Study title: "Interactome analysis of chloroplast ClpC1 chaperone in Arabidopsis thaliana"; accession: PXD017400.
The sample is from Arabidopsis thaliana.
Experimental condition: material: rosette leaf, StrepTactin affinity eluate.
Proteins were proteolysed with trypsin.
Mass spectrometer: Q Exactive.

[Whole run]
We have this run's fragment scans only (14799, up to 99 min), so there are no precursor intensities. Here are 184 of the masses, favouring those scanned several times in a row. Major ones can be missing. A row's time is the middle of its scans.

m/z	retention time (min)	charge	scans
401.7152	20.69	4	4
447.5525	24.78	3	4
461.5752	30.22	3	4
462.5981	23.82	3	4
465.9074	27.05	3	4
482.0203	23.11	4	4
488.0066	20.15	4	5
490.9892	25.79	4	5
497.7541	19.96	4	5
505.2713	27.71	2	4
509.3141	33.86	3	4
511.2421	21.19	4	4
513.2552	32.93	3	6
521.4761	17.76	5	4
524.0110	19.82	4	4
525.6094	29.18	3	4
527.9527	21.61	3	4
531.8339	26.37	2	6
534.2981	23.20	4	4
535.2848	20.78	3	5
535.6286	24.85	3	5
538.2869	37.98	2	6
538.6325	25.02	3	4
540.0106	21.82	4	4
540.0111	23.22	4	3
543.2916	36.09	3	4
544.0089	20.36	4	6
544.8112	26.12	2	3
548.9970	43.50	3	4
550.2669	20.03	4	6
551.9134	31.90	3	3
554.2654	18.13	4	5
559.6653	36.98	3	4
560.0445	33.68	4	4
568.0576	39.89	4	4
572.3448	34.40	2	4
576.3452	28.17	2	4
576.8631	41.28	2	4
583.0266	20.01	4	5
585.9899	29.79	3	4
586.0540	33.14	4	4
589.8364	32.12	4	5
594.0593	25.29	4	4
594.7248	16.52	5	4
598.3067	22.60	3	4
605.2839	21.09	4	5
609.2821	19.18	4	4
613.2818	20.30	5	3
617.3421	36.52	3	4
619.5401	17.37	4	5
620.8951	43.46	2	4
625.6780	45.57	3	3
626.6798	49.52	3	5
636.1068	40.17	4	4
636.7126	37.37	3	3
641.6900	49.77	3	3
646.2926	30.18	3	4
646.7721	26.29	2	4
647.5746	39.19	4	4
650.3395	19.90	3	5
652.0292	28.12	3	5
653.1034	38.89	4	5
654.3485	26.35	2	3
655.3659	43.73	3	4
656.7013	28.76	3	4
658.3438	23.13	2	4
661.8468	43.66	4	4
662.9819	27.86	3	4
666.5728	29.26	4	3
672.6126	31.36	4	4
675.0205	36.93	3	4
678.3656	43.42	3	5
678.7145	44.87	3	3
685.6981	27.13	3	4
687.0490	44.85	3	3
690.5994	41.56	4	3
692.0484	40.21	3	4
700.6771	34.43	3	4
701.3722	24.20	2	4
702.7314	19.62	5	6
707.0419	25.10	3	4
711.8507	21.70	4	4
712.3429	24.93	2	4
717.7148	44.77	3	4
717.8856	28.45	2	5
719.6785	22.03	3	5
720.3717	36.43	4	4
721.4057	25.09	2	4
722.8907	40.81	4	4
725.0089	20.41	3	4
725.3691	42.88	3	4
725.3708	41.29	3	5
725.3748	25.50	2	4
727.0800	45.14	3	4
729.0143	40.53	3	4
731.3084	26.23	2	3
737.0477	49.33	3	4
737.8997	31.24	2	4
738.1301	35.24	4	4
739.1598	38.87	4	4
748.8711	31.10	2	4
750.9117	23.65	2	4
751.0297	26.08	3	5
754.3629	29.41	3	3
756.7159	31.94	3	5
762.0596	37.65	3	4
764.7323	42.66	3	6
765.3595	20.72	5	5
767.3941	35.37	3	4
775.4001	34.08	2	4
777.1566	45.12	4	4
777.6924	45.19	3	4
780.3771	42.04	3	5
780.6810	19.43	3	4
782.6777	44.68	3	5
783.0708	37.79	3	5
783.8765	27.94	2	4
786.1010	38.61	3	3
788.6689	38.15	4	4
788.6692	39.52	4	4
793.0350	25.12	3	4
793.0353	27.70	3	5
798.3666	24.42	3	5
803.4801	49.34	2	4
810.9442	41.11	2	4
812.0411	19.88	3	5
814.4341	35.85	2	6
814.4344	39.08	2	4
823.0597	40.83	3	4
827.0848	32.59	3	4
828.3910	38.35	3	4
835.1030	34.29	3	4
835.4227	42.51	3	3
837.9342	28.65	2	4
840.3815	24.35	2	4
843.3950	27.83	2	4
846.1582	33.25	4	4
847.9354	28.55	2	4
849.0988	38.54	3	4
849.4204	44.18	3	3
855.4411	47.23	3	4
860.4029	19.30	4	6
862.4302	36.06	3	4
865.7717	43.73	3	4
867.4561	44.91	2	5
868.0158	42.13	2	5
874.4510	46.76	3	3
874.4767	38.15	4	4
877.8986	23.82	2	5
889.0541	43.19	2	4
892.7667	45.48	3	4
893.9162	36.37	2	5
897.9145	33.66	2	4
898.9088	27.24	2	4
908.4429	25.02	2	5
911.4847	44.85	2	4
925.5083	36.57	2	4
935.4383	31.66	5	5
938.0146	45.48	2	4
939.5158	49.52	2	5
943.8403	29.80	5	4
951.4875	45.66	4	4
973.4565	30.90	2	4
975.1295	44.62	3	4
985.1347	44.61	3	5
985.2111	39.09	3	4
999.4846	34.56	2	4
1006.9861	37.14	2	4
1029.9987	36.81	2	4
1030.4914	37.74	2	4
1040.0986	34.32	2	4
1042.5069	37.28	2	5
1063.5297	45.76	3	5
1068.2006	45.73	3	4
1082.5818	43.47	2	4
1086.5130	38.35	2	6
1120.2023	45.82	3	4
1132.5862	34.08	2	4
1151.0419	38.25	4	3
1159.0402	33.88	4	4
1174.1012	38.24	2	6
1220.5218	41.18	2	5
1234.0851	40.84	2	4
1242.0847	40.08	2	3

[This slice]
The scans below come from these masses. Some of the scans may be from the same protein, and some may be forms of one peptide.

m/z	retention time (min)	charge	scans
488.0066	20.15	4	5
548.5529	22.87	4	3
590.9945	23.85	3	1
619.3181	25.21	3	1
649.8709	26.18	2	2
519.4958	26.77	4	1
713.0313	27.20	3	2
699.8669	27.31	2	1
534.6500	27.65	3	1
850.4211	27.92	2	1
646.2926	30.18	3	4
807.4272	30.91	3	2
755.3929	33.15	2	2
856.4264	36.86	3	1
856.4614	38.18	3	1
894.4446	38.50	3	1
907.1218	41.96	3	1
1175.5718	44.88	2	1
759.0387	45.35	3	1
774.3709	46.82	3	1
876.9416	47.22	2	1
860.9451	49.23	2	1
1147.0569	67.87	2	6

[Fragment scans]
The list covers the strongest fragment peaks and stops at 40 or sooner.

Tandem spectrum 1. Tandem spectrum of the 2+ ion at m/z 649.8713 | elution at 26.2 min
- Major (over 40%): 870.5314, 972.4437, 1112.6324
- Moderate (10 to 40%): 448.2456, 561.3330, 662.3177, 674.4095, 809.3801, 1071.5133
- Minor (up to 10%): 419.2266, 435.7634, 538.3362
Fragment annotation:
m/z 448.2456: y4
m/z 561.3330: y5 +I
m/z 674.4095: y6 +L
m/z 870.5314: y8 +PV
m/z 435.7634: y8++
m/z 1112.6324: y11 +GGQ
Sequences that fit:
* SVGGQPVLIDSVK	0.90

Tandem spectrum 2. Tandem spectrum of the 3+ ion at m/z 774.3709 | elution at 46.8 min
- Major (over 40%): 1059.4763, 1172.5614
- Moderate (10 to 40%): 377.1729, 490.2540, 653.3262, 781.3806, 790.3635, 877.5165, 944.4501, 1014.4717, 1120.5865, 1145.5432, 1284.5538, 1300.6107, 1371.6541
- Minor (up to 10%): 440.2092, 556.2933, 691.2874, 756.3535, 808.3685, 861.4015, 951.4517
Fragment annotation:
m/z 377.1729: y3 +SDR
m/z 490.2540: y4 +I
m/z 653.3262: y5 +Y
m/z 781.3806: y6 +Q
m/z 944.4501: y7 +Y
m/z 1059.4763: y8 +S(fo)
m/z 1172.5614: y9 +L
m/z 1300.6107: y10 +Q
m/z 1371.6541: y11 +A
m/z 808.3685: b7
m/z 691.2874: b6-H2O
m/z 790.3635: b7-H2O
m/z 861.4015: b8-H2O
Sequences that fit:
* YTDESLVAAAQLS(fo)YQYISDR	0.90

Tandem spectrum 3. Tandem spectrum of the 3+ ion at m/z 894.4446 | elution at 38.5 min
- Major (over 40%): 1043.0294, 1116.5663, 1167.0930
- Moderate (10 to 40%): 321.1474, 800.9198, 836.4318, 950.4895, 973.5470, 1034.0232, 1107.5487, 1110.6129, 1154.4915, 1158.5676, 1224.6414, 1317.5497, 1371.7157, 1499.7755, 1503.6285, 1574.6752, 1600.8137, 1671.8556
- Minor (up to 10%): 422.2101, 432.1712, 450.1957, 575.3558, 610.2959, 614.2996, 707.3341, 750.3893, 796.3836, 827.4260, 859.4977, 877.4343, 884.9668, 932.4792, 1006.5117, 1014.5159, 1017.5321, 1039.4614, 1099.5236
Fragment annotation:
m/z 575.3558: y5
m/z 859.4977: y8 +NGL
m/z 973.5470: y9 +N
m/z 1110.6129: y10 +H
m/z 1224.6414: y11 +N
m/z 1371.7157: y12 +F
m/z 1499.7755: y13 +Q
m/z 750.3893: y13++
m/z 1600.8137: y14 +T
m/z 800.9198: y14++
m/z 1671.8556: y15 +A
m/z 836.4318: y15++
m/z 950.4895: y17++ +DI
m/z 1014.5159: y18++ +Q
m/z 1043.0294: y19++ +G
m/z 1116.5663: y20++ +F
m/z 1167.0930: y21++ +T
m/z 450.1957: b5
m/z 827.4260: y15-H2O++
m/z 1034.0232: y19-H2O++
m/z 1107.5487: y20-H2O++
m/z 1158.5676: y21-NH3++
Sequences that fit:
* GAGYTFGQDIATQFNHNNGLSLISR	0.99
Apparently also in the isolation window: VIAWYDNEWGYSQR [z=2] - y5 610.2959, y8 1039.4614, y9 1154.4915, y10 1317.5497, y11 1503.6285, y12 1574.6752

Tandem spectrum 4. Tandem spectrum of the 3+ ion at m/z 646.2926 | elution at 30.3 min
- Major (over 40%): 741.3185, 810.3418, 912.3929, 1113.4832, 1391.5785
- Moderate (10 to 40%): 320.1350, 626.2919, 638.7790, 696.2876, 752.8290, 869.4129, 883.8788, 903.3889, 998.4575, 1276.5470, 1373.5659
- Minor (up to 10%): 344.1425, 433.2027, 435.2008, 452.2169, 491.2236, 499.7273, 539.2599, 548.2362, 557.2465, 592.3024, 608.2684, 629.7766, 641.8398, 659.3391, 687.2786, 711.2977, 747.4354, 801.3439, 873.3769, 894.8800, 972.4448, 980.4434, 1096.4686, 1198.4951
Fragment annotation:
m/z 539.2599: y4
m/z 626.2919: y5 +S
m/z 741.3185: y6 +D
m/z 869.4129: y7 +K
m/z 998.4575: y8 +E
m/z 499.7273: y8++
m/z 1113.4832: y9 +D
m/z 557.2465: y9++
m/z 1276.5470: y10 +Y
m/z 638.7790: y10++
m/z 1391.5785: y11 +D
m/z 696.2876: y11++
m/z 752.8290: y12++ +L
m/z 810.3418: y13++ +D
m/z 883.8788: y14++ +F
m/z 912.3929: y15++ +G
m/z 433.2027: b4
m/z 980.4434: y8-H2O
m/z 491.2236: y8-NH3++
m/z 1096.4686: y9-NH3
m/z 548.2362: y9-H2O++
m/z 629.7766: y10-H2O++
m/z 1373.5659: y11-H2O
m/z 687.2786: y11-H2O++
m/z 801.3439: y13-H2O++
m/z 903.3889: y15-H2O++
m/z 873.3769: b15-NH3++
Sequences that fit:
* IGFDLDYDEKDSSYNR	0.99

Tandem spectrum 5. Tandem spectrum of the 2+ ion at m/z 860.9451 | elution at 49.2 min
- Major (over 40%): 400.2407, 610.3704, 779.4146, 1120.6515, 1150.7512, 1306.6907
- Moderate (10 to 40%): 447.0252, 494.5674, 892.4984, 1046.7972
Fragment annotation:
m/z 779.4146: y6
m/z 892.4984: y7 +I
m/z 1306.6907: y11
Sequences that fit:
* TSPETALEIFDAWIK	0.60

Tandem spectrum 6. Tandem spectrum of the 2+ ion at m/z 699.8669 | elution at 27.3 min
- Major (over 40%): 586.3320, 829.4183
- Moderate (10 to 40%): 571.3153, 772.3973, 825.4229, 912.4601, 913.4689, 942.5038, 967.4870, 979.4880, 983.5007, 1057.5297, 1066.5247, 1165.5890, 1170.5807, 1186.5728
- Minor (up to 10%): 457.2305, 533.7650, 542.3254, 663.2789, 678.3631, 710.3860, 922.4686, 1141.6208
Fragment annotation:
m/z 586.3320: y5
m/z 772.3973: y7 +AD
m/z 829.4183: y8 +G
m/z 942.5038: y9 +L
m/z 1057.5297: y10 +N(deam)
m/z 1186.5728: y11 +E
m/z 457.2305: b4
Sequences that fit:
* VLEN(deam)LGADPSNIR	0.99

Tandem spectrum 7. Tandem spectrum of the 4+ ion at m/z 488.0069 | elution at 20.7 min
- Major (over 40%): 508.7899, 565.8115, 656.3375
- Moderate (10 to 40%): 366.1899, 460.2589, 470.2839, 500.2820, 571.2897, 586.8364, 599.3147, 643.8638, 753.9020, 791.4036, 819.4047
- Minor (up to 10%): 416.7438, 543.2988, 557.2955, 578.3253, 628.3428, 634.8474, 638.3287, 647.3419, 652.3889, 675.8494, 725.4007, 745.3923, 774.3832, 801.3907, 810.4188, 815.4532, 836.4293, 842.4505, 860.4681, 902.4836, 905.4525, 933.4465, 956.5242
Fragment annotation:
m/z 416.7438: y7++
m/z 460.2589: y8++ +S
m/z 508.7899: y9++ +P
m/z 565.8115: y10++ +N
m/z 647.3419: y11++ +Y
m/z 675.8494: y12++ +G
m/z 599.3147: b5
m/z 656.3375: b6 +G
m/z 819.4047: b7 +Y
m/z 933.4465: b8 +N
m/z 652.3889: y6-NH3
m/z 815.4532: y7-NH3
m/z 902.4836: y8-NH3
m/z 500.2820: y9-NH3++
m/z 557.2955: y10-NH3++
m/z 638.3287: b6-H2O
m/z 801.3907: b7-H2O
m/z 628.3428: a6
m/z 791.4036: a7
m/z 905.4525: a8
Sequences that fit:
* RVVDEGYNPSYGARPLR	0.90

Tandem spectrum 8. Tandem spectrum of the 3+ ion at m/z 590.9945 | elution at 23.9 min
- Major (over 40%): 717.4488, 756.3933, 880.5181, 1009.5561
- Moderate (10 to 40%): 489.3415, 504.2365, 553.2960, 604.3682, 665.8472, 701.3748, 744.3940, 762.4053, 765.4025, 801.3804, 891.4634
Fragment annotation:
m/z 489.3415: y4
m/z 604.3682: y5 +D
m/z 717.4488: y6 +L
m/z 880.5181: y7 +Y
m/z 1009.5561: y8 +E
m/z 665.8472: y11++ +GTY
m/z 701.3748: y12++ +A
m/z 765.4025: y13++ +Q
m/z 553.2960: y14+++ +K
m/z 762.4053: b7
m/z 891.4634: b8 +E
m/z 756.3933: y13-H2O++
m/z 744.3940: b7-H2O
Sequences that fit:
* LKQAGTYEYLDKITK	0.99

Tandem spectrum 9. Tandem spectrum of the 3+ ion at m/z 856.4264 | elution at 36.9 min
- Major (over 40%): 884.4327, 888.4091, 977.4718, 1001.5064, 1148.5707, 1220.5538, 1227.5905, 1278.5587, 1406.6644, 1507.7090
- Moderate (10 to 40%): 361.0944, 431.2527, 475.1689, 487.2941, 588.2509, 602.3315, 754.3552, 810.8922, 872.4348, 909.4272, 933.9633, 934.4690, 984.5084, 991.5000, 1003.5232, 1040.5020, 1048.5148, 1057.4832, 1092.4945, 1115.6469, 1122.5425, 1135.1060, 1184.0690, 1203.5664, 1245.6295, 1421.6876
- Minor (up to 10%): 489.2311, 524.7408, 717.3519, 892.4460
Fragment annotation:
m/z 487.2941: y4
m/z 602.3315: y5 +D
m/z 717.3519: y6 +D
m/z 977.4718: y8 +PY
m/z 489.2311: y8++
m/z 1092.4945: y9 +D
m/z 1278.5587: y11 +GE
m/z 1406.6644: y12 +K
m/z 1507.7090: y13 +T
m/z 754.3552: y13++
m/z 810.8922: y14++ +L
m/z 884.4327: y15++ +F
m/z 933.9633: y16++ +V
m/z 1184.0690: y20++
m/z 1227.5905: y21++ +S
m/z 588.2509: b5
m/z 475.1689: int(SEEE)
m/z 934.4690: y16++ isotope
Sequences that fit:
* ISEEEIVFLTKGEDPYDDNVVR	0.99

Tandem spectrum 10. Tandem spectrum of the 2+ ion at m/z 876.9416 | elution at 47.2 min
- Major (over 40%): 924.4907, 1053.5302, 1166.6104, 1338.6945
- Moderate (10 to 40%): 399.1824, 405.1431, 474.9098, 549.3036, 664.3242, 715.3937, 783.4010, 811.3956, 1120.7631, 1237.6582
Fragment annotation:
m/z 549.3036: y4
m/z 664.3242: y5 +D
m/z 811.3956: y6 +F
m/z 924.4907: y7 +I
m/z 1053.5302: y8 +E
m/z 1166.6104: y9 +L
m/z 1237.6582: y10 +A
m/z 1338.6945: y11 +T
m/z 405.1431: int(DAW(diox))
Sequences that fit:
* TSPETALEIFDAW(diox)IK	0.85

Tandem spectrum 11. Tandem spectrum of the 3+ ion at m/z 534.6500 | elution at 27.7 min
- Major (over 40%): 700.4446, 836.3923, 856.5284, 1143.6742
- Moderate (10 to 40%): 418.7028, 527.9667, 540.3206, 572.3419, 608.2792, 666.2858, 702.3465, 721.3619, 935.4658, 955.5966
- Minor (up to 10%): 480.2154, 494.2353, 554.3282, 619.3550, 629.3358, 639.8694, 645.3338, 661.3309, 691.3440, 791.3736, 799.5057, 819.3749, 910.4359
Fragment annotation:
m/z 799.5057: y7
m/z 856.5284: y8 +G
m/z 955.5966: y9 +V
m/z 1143.6742: y11 +ST
m/z 572.3419: y11++
m/z 629.3358: b6-H2O
m/z 554.3282: int(PNTIK)
Sequences that fit:
* MITISTVGVPNTIKK	0.90

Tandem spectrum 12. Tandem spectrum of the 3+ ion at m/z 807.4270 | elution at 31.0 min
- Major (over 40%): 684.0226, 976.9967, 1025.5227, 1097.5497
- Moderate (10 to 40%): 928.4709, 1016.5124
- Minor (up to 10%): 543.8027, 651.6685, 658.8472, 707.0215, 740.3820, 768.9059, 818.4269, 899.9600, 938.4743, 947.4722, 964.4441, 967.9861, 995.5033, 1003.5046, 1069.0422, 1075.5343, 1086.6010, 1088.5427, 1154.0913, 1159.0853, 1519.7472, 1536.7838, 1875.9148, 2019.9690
Fragment annotation:
m/z 1086.6010: y10
m/z 543.8027: y10++
m/z 658.8472: y12++ +TE
m/z 740.3820: y13++ +Y
m/z 1536.7838: y14 +G
m/z 818.4269: y15++ +V
m/z 899.9600: y16++ +Y
m/z 928.4709: y17++ +G
m/z 976.9967: y18++ +P
m/z 1025.5227: y19++ +P
m/z 1069.0422: y20++ +S
m/z 1097.5497: y21++ +G
m/z 1154.0913: y22++ +I
m/z 1519.7472: y14-NH3
m/z 967.9861: y18-H2O++
m/z 1016.5124: y19-H2O++
m/z 1088.5427: y21-H2O++
Sequences that fit:
* LIGSPPGYVGYTEGGQLTEAVRR	0.99

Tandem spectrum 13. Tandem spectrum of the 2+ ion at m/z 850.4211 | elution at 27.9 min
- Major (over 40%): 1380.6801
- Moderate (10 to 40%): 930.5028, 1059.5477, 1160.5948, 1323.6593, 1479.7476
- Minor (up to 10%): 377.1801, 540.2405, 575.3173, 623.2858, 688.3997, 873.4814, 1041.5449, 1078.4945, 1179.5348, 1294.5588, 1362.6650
Fragment annotation:
m/z 1380.6801: y13
m/z 377.1801: b4
m/z 1323.6593: b13
m/z 1362.6650: y13-H2O
Sequences that fit:
* TAFGVSFEGTVLNSDR	0.60

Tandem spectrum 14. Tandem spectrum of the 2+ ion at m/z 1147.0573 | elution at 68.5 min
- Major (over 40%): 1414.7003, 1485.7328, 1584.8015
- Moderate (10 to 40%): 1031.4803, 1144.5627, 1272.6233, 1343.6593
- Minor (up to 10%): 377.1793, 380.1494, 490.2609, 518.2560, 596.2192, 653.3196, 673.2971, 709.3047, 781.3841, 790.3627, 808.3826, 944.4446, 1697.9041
Relative to scan 2, this peptide measures about 27.99 Da lighter. Recurring here: scan 2's y3, y4, y5, y6 and y7. Shifted by that mass: scan 2's y8 to 1031.4803, y9 to 1144.5627, y10 to 1272.6233, y11 to 1343.6593.
Fragment annotation:
m/z 377.1793: y3 +SDR
m/z 490.2609: y4 +I
m/z 653.3196: y5 +Y
m/z 781.3841: y6 +Q
m/z 944.4446: y7 +Y
m/z 1031.4803: y8 +S
m/z 1144.5627: y9 +L
m/z 1272.6233: y10 +Q
m/z 1343.6593: y11 +A
m/z 1414.7003: y12 +A
m/z 1485.7328: y13 +A
m/z 1584.8015: y14 +V
m/z 380.1494: b3 +YTD
m/z 596.2192: b5 +ES
m/z 709.3047: b6 +L
m/z 790.3627: b7-H2O
Sequences that fit:
* YTDESLVAAAQLSYQYISDR	0.99

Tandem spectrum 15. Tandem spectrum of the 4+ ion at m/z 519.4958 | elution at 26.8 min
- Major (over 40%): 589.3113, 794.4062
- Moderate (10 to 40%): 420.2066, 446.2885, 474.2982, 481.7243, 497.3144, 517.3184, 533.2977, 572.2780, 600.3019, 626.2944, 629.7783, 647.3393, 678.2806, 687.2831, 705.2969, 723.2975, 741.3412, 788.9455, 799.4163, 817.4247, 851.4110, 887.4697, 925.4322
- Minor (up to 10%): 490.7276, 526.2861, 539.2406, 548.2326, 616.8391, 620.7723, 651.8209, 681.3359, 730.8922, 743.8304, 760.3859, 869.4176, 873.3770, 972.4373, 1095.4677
Fragment annotation:
m/z 626.2944: y5
m/z 723.2975: y6 +D(-h2o)
m/z 851.4110: y7 +K
m/z 490.7276: y8++ +E
m/z 1095.4677: y9 +D
m/z 548.2326: y9++
m/z 629.7783: y10++ +Y
m/z 687.2831: y11++ +D
m/z 743.8304: y12++ +L
m/z 589.3113: b5
m/z 817.4247: b7 +LD
m/z 705.2969: y6-H2O
m/z 481.7243: y8-H2O++
m/z 539.2406: y9-H2O++
m/z 620.7723: y10-H2O++
m/z 678.2806: y11-H2O++
m/z 572.2780: b5-NH3
m/z 799.4163: b7-H2O
Sequences that fit:
* RIGFDLDYDEKD(-h2o)SSYNR	0.85

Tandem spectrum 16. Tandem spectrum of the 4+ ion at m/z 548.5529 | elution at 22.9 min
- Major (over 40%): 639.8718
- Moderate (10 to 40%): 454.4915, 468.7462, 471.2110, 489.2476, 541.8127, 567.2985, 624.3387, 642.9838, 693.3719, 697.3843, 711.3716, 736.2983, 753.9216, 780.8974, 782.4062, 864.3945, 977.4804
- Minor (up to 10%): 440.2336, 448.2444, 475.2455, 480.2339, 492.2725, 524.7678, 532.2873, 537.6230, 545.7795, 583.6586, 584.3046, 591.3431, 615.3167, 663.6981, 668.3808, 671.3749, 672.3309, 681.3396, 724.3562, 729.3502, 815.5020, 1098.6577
Fragment annotation:
m/z 492.2725: y8++
m/z 541.8127: y9++ +V
m/z 591.3431: y10++ +V
m/z 639.8718: y11++ +P
m/z 697.3843: y12++ +D
m/z 753.9216: y13++ +L
m/z 583.6586: y15+++ +GK(cam)
m/z 693.3719: y18+++ +AEE
m/z 624.3387: y5-H2O
Sequences that fit:
* LAEEGK(cam)LDPVVGRQPQIER	0.15
* (cam)-LAEEGKLDPVVGRQPQIER	0.10
* LAE(cam)EGKLDPVVGRQPQIER	0.05
* LAEE(cam)GKLDPVVGRQPQIER	0.05

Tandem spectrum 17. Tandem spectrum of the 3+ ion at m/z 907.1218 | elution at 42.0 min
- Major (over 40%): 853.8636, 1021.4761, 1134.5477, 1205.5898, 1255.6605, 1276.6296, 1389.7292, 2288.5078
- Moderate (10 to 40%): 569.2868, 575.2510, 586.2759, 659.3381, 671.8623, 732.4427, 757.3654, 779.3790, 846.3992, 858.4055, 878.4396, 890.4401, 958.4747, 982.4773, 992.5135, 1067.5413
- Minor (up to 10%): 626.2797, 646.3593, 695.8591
Fragment annotation:
m/z 757.3654: y8
m/z 858.4055: y9 +T
m/z 1021.4761: y10 +Y
m/z 1134.5477: y11 +L
m/z 1205.5898: y12 +A
m/z 1276.6296: y13 +A
m/z 1389.7292: y14 +I
m/z 982.4773: y19++
m/z 1067.5413: y21++ +GL
m/z 586.2759: b6
m/z 626.2797: b7-NH3
Sequences that fit:
* TLADNAGLNAM(ox)EIIAALYTGHGSGNTK	0.90

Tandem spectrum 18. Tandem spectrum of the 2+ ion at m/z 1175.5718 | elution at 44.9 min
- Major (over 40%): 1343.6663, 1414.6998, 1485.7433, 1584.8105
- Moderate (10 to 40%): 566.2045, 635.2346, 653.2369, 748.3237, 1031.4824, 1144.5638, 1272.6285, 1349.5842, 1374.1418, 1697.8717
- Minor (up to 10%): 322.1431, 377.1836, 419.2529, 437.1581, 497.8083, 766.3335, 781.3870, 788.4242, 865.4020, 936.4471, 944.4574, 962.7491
Compared with scan 14, the neutral mass is about 57.03 Da heavier. Recurring here: that scan's y7, y8, y9, y10, y11, y12, y13 and y14. Moved by the same mass: that scan's b5 to 653.2369, b6 to 766.3335.
Fragment annotation:
m/z 377.1836: y3 +SDR
m/z 781.3870: y6 +QYI
m/z 944.4574: y7 +Y
m/z 1031.4824: y8 +S
m/z 1144.5638: y9 +L
m/z 1272.6285: y10 +Q
m/z 1343.6663: y11 +A
m/z 1414.6998: y12 +A
m/z 1485.7433: y13 +A
m/z 1584.8105: y14 +V
m/z 1697.8717: y15 +L
m/z 322.1431: b2 +(cam)-YT
m/z 437.1581: b3 +D
m/z 566.2045: b4 +E
m/z 653.2369: b5 +S
m/z 766.3335: b6 +L
m/z 865.4020: b7 +V
m/z 936.4471: b8 +A
m/z 635.2346: b5-H2O
m/z 748.3237: b6-H2O
Sequences that fit:
* (cam)-YTDESLVAAAQLSYQYISDR	0.65

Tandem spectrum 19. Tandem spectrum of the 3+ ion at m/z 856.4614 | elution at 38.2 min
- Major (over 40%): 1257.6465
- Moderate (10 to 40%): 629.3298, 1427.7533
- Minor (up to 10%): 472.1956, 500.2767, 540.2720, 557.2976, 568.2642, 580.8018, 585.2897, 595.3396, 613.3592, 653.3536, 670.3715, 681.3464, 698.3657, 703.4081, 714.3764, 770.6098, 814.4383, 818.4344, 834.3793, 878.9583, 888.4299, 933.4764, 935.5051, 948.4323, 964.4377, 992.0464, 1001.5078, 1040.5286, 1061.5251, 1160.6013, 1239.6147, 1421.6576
Fragment annotation:
m/z 703.4081: y6
m/z 818.4344: y7 +D
m/z 933.4764: y8 +D
m/z 1061.5251: y9 +Q
m/z 1160.6013: y10 +V
m/z 580.8018: y10++
m/z 1257.6465: y11 +P
m/z 629.3298: y11++
m/z 1427.7533: y13 +GI
m/z 714.3764: y13++
m/z 814.4383: y15++ +TV
m/z 878.9583: y16++ +E
m/z 935.5051: y17++ +I
m/z 992.0464: y18++ +L
m/z 472.1956: b4
m/z 585.2897: b5 +L
m/z 698.3657: b6 +L
m/z 1239.6147: y11-H2O
m/z 568.2642: b5-NH3
m/z 681.3464: b6-NH3
m/z 557.2976: a5
Sequences that fit:
* LEDNLLIETVGIPVQDDEKGITR	0.99

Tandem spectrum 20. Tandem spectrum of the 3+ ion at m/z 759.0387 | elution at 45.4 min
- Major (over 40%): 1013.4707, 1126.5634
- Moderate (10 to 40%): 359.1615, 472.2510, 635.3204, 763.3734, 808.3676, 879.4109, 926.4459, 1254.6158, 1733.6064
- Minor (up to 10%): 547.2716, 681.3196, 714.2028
Against scan 14, the neutral mass is about 18.01 Da lighter. Shifted by that mass: that scan's y4 to 472.2510, y5 to 635.3204, y6 to 763.3734, y7 to 926.4459, y8 to 1013.4707.
Fragment annotation:
m/z 359.1615: y3 +SD(-h2o)R
m/z 472.2510: y4 +I
m/z 635.3204: y5 +Y
m/z 763.3734: y6 +Q
m/z 926.4459: y7 +Y
m/z 1013.4707: y8 +S
m/z 1126.5634: y9 +L
m/z 1254.6158: y10 +Q
m/z 808.3676: b7
m/z 879.4109: b8 +A
Sequences that fit:
* YTDESLVAAAQLSYQYISD(-h2o)R	0.75
* YTDESLVAAAQLSYQYIS(-h2o)DR	0.15

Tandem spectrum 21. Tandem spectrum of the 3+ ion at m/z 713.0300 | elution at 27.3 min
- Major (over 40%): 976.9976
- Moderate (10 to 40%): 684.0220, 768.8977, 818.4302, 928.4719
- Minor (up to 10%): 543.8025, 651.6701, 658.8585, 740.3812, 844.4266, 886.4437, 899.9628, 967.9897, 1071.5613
Compared with scan 12, this peptide measures about 283.19 Da lighter. Recurring here: that scan's y10++, y12++, y13++, y15++, y16++, y17++ and y18++.
Fragment annotation:
m/z 543.8025: y10++
m/z 658.8585: y12++ +TE
m/z 740.3812: y13++ +Y
m/z 768.8977: y14++ +G
m/z 818.4302: y15++ +V
m/z 899.9628: y16++ +Y
m/z 928.4719: y17++ +G
m/z 976.9976: y18++ +P
m/z 651.6701: y18+++
m/z 684.0220: y19+++ +P
m/z 967.9897: y18-H2O++
Sequences that fit:
* SPPGYVGYTEGGQLTEAVRR	0.90

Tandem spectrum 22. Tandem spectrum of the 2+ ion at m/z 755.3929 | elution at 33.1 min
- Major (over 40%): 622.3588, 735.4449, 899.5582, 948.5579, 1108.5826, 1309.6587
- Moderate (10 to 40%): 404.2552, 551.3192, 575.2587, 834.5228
Fragment annotation:
m/z 404.2552: y4
m/z 551.3192: y5 +F
m/z 622.3588: y6 +A
m/z 735.4449: y7 +L
m/z 834.5228: y8 +V
m/z 948.5579: y9 +N
m/z 1108.5826: y10 +C(cam)
m/z 1309.6587: y12 +SN
Sequences that fit:
* SISNC(cam)NVLAFSGIK	0.99

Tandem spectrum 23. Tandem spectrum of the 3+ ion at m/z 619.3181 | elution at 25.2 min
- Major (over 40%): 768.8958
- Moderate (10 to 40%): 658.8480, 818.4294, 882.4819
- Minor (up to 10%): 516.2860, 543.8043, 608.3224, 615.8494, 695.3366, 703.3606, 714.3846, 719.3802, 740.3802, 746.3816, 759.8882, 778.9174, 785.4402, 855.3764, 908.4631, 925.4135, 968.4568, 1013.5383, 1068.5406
Against scan 21, the neutral mass is about 281.14 Da lighter. Recurring here: scan 21's y10++, y12++, y13++, y14++ and y15++.
Fragment annotation:
m/z 543.8043: y10++
m/z 608.3224: y11++ +E
m/z 658.8480: y12++ +T
m/z 740.3802: y13++ +Y
m/z 768.8958: y14++ +G
m/z 818.4294: y15++ +V
m/z 714.3846: y6-NH3
m/z 759.8882: y14-H2O++
Sequences that fit:
* GYVGYTEGGQLTEAVRR	0.90

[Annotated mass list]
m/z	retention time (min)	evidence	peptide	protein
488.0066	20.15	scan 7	RVVDEGYNPSYGARPLR	CLPC1
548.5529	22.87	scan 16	LAEEGK(cam)LDPVVGRQPQIER (only a guess)	CLPC1 (or a close relative), if the peptide is right
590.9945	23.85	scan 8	LKQAGTYEYLDKITK	GSA1
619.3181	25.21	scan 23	GYVGYTEGGQLTEAVRR	CLPC1 (or a close relative)
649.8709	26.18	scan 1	SVGGQPVLIDSVK	GSA1
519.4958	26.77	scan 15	RIGFDLDYDEKD(-h2o)SSYNR	CLPC1
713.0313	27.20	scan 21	SPPGYVGYTEGGQLTEAVRR	CLPC1 (or a close relative)
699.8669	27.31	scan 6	VLEN(deam)LGADPSNIR	CLPC1 (or a close relative)
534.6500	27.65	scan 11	MITISTVGVPNTIKK	Radical SAM superfamily protein (F4IVY6)
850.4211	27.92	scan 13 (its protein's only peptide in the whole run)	TAFGVSFEGTVLNSDR (uncertain)	CYP71B35, if the peptide is right (rests on one peptide)
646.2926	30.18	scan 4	IGFDLDYDEKDSSYNR	CLPC1
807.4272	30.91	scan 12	LIGSPPGYVGYTEGGQLTEAVRR	CLPC1 (or a close relative)
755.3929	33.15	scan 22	SISNC(cam)NVLAFSGIK	DRT102
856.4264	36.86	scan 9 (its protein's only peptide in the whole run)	ISEEEIVFLTKGEDPYDDNVVR	At1g66430 (rests on one peptide)
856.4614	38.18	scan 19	LEDNLLIETVGIPVQDDEKGITR	Radical SAM superfamily protein (F4IVY6)
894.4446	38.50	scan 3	GAGYTFGQDIATQFNHNNGLSLISR	PP2A1
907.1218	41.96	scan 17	TLADNAGLNAM(ox)EIIAALYTGHGSGNTK	CCT8
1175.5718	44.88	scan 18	(cam)-YTDESLVAAAQLSYQYISDR (uncertain)	CLPC1, if the peptide is right
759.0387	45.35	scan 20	YTDESLVAAAQLSYQYISD(-h2o)R (site uncertain)	CLPC1
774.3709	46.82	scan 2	YTDESLVAAAQLS(fo)YQYISDR	CLPC1
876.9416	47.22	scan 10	TSPETALEIFDAW(diox)IK	DRT102
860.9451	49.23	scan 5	TSPETALEIFDAWIK (uncertain)	DRT102, if the peptide is right
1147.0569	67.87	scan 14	YTDESLVAAAQLSYQYISDR	CLPC1

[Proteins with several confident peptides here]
- Scans 1 and 8: 2 peptides of Glutamate-1-semialdehyde 2,1-aminomutase 1, chloroplastic (GSA1, P42799). These scans cover residues 77-89 and 364-378 of its 474 residues.
- Scans 2, 4, 6, 7, 12, 14, 15, 20, 21 and 23: 8 peptides of Chaperone protein ClpC1, chloroplastic (CLPC1, Q9FI56). These scans cover residues 216-228, 460-479, 686-708, 771-787 and 853-869 of its 929 residues. 4 of the peptides could also come from a close relative. Scans 16 and 18 may belong here too.
- Scans 10 and 22: 2 peptides of DNA damage-repair/toleration protein DRT102 (DRT102, Q05212). These scans cover residues 105-133 of its 310 residues. Scan 5 may belong here too.
- Scans 11 and 19: 2 peptides of Radical SAM superfamily protein (At2g39670, F4IVY6). These scans cover residues 147-169 and 253-267 of its 431 residues.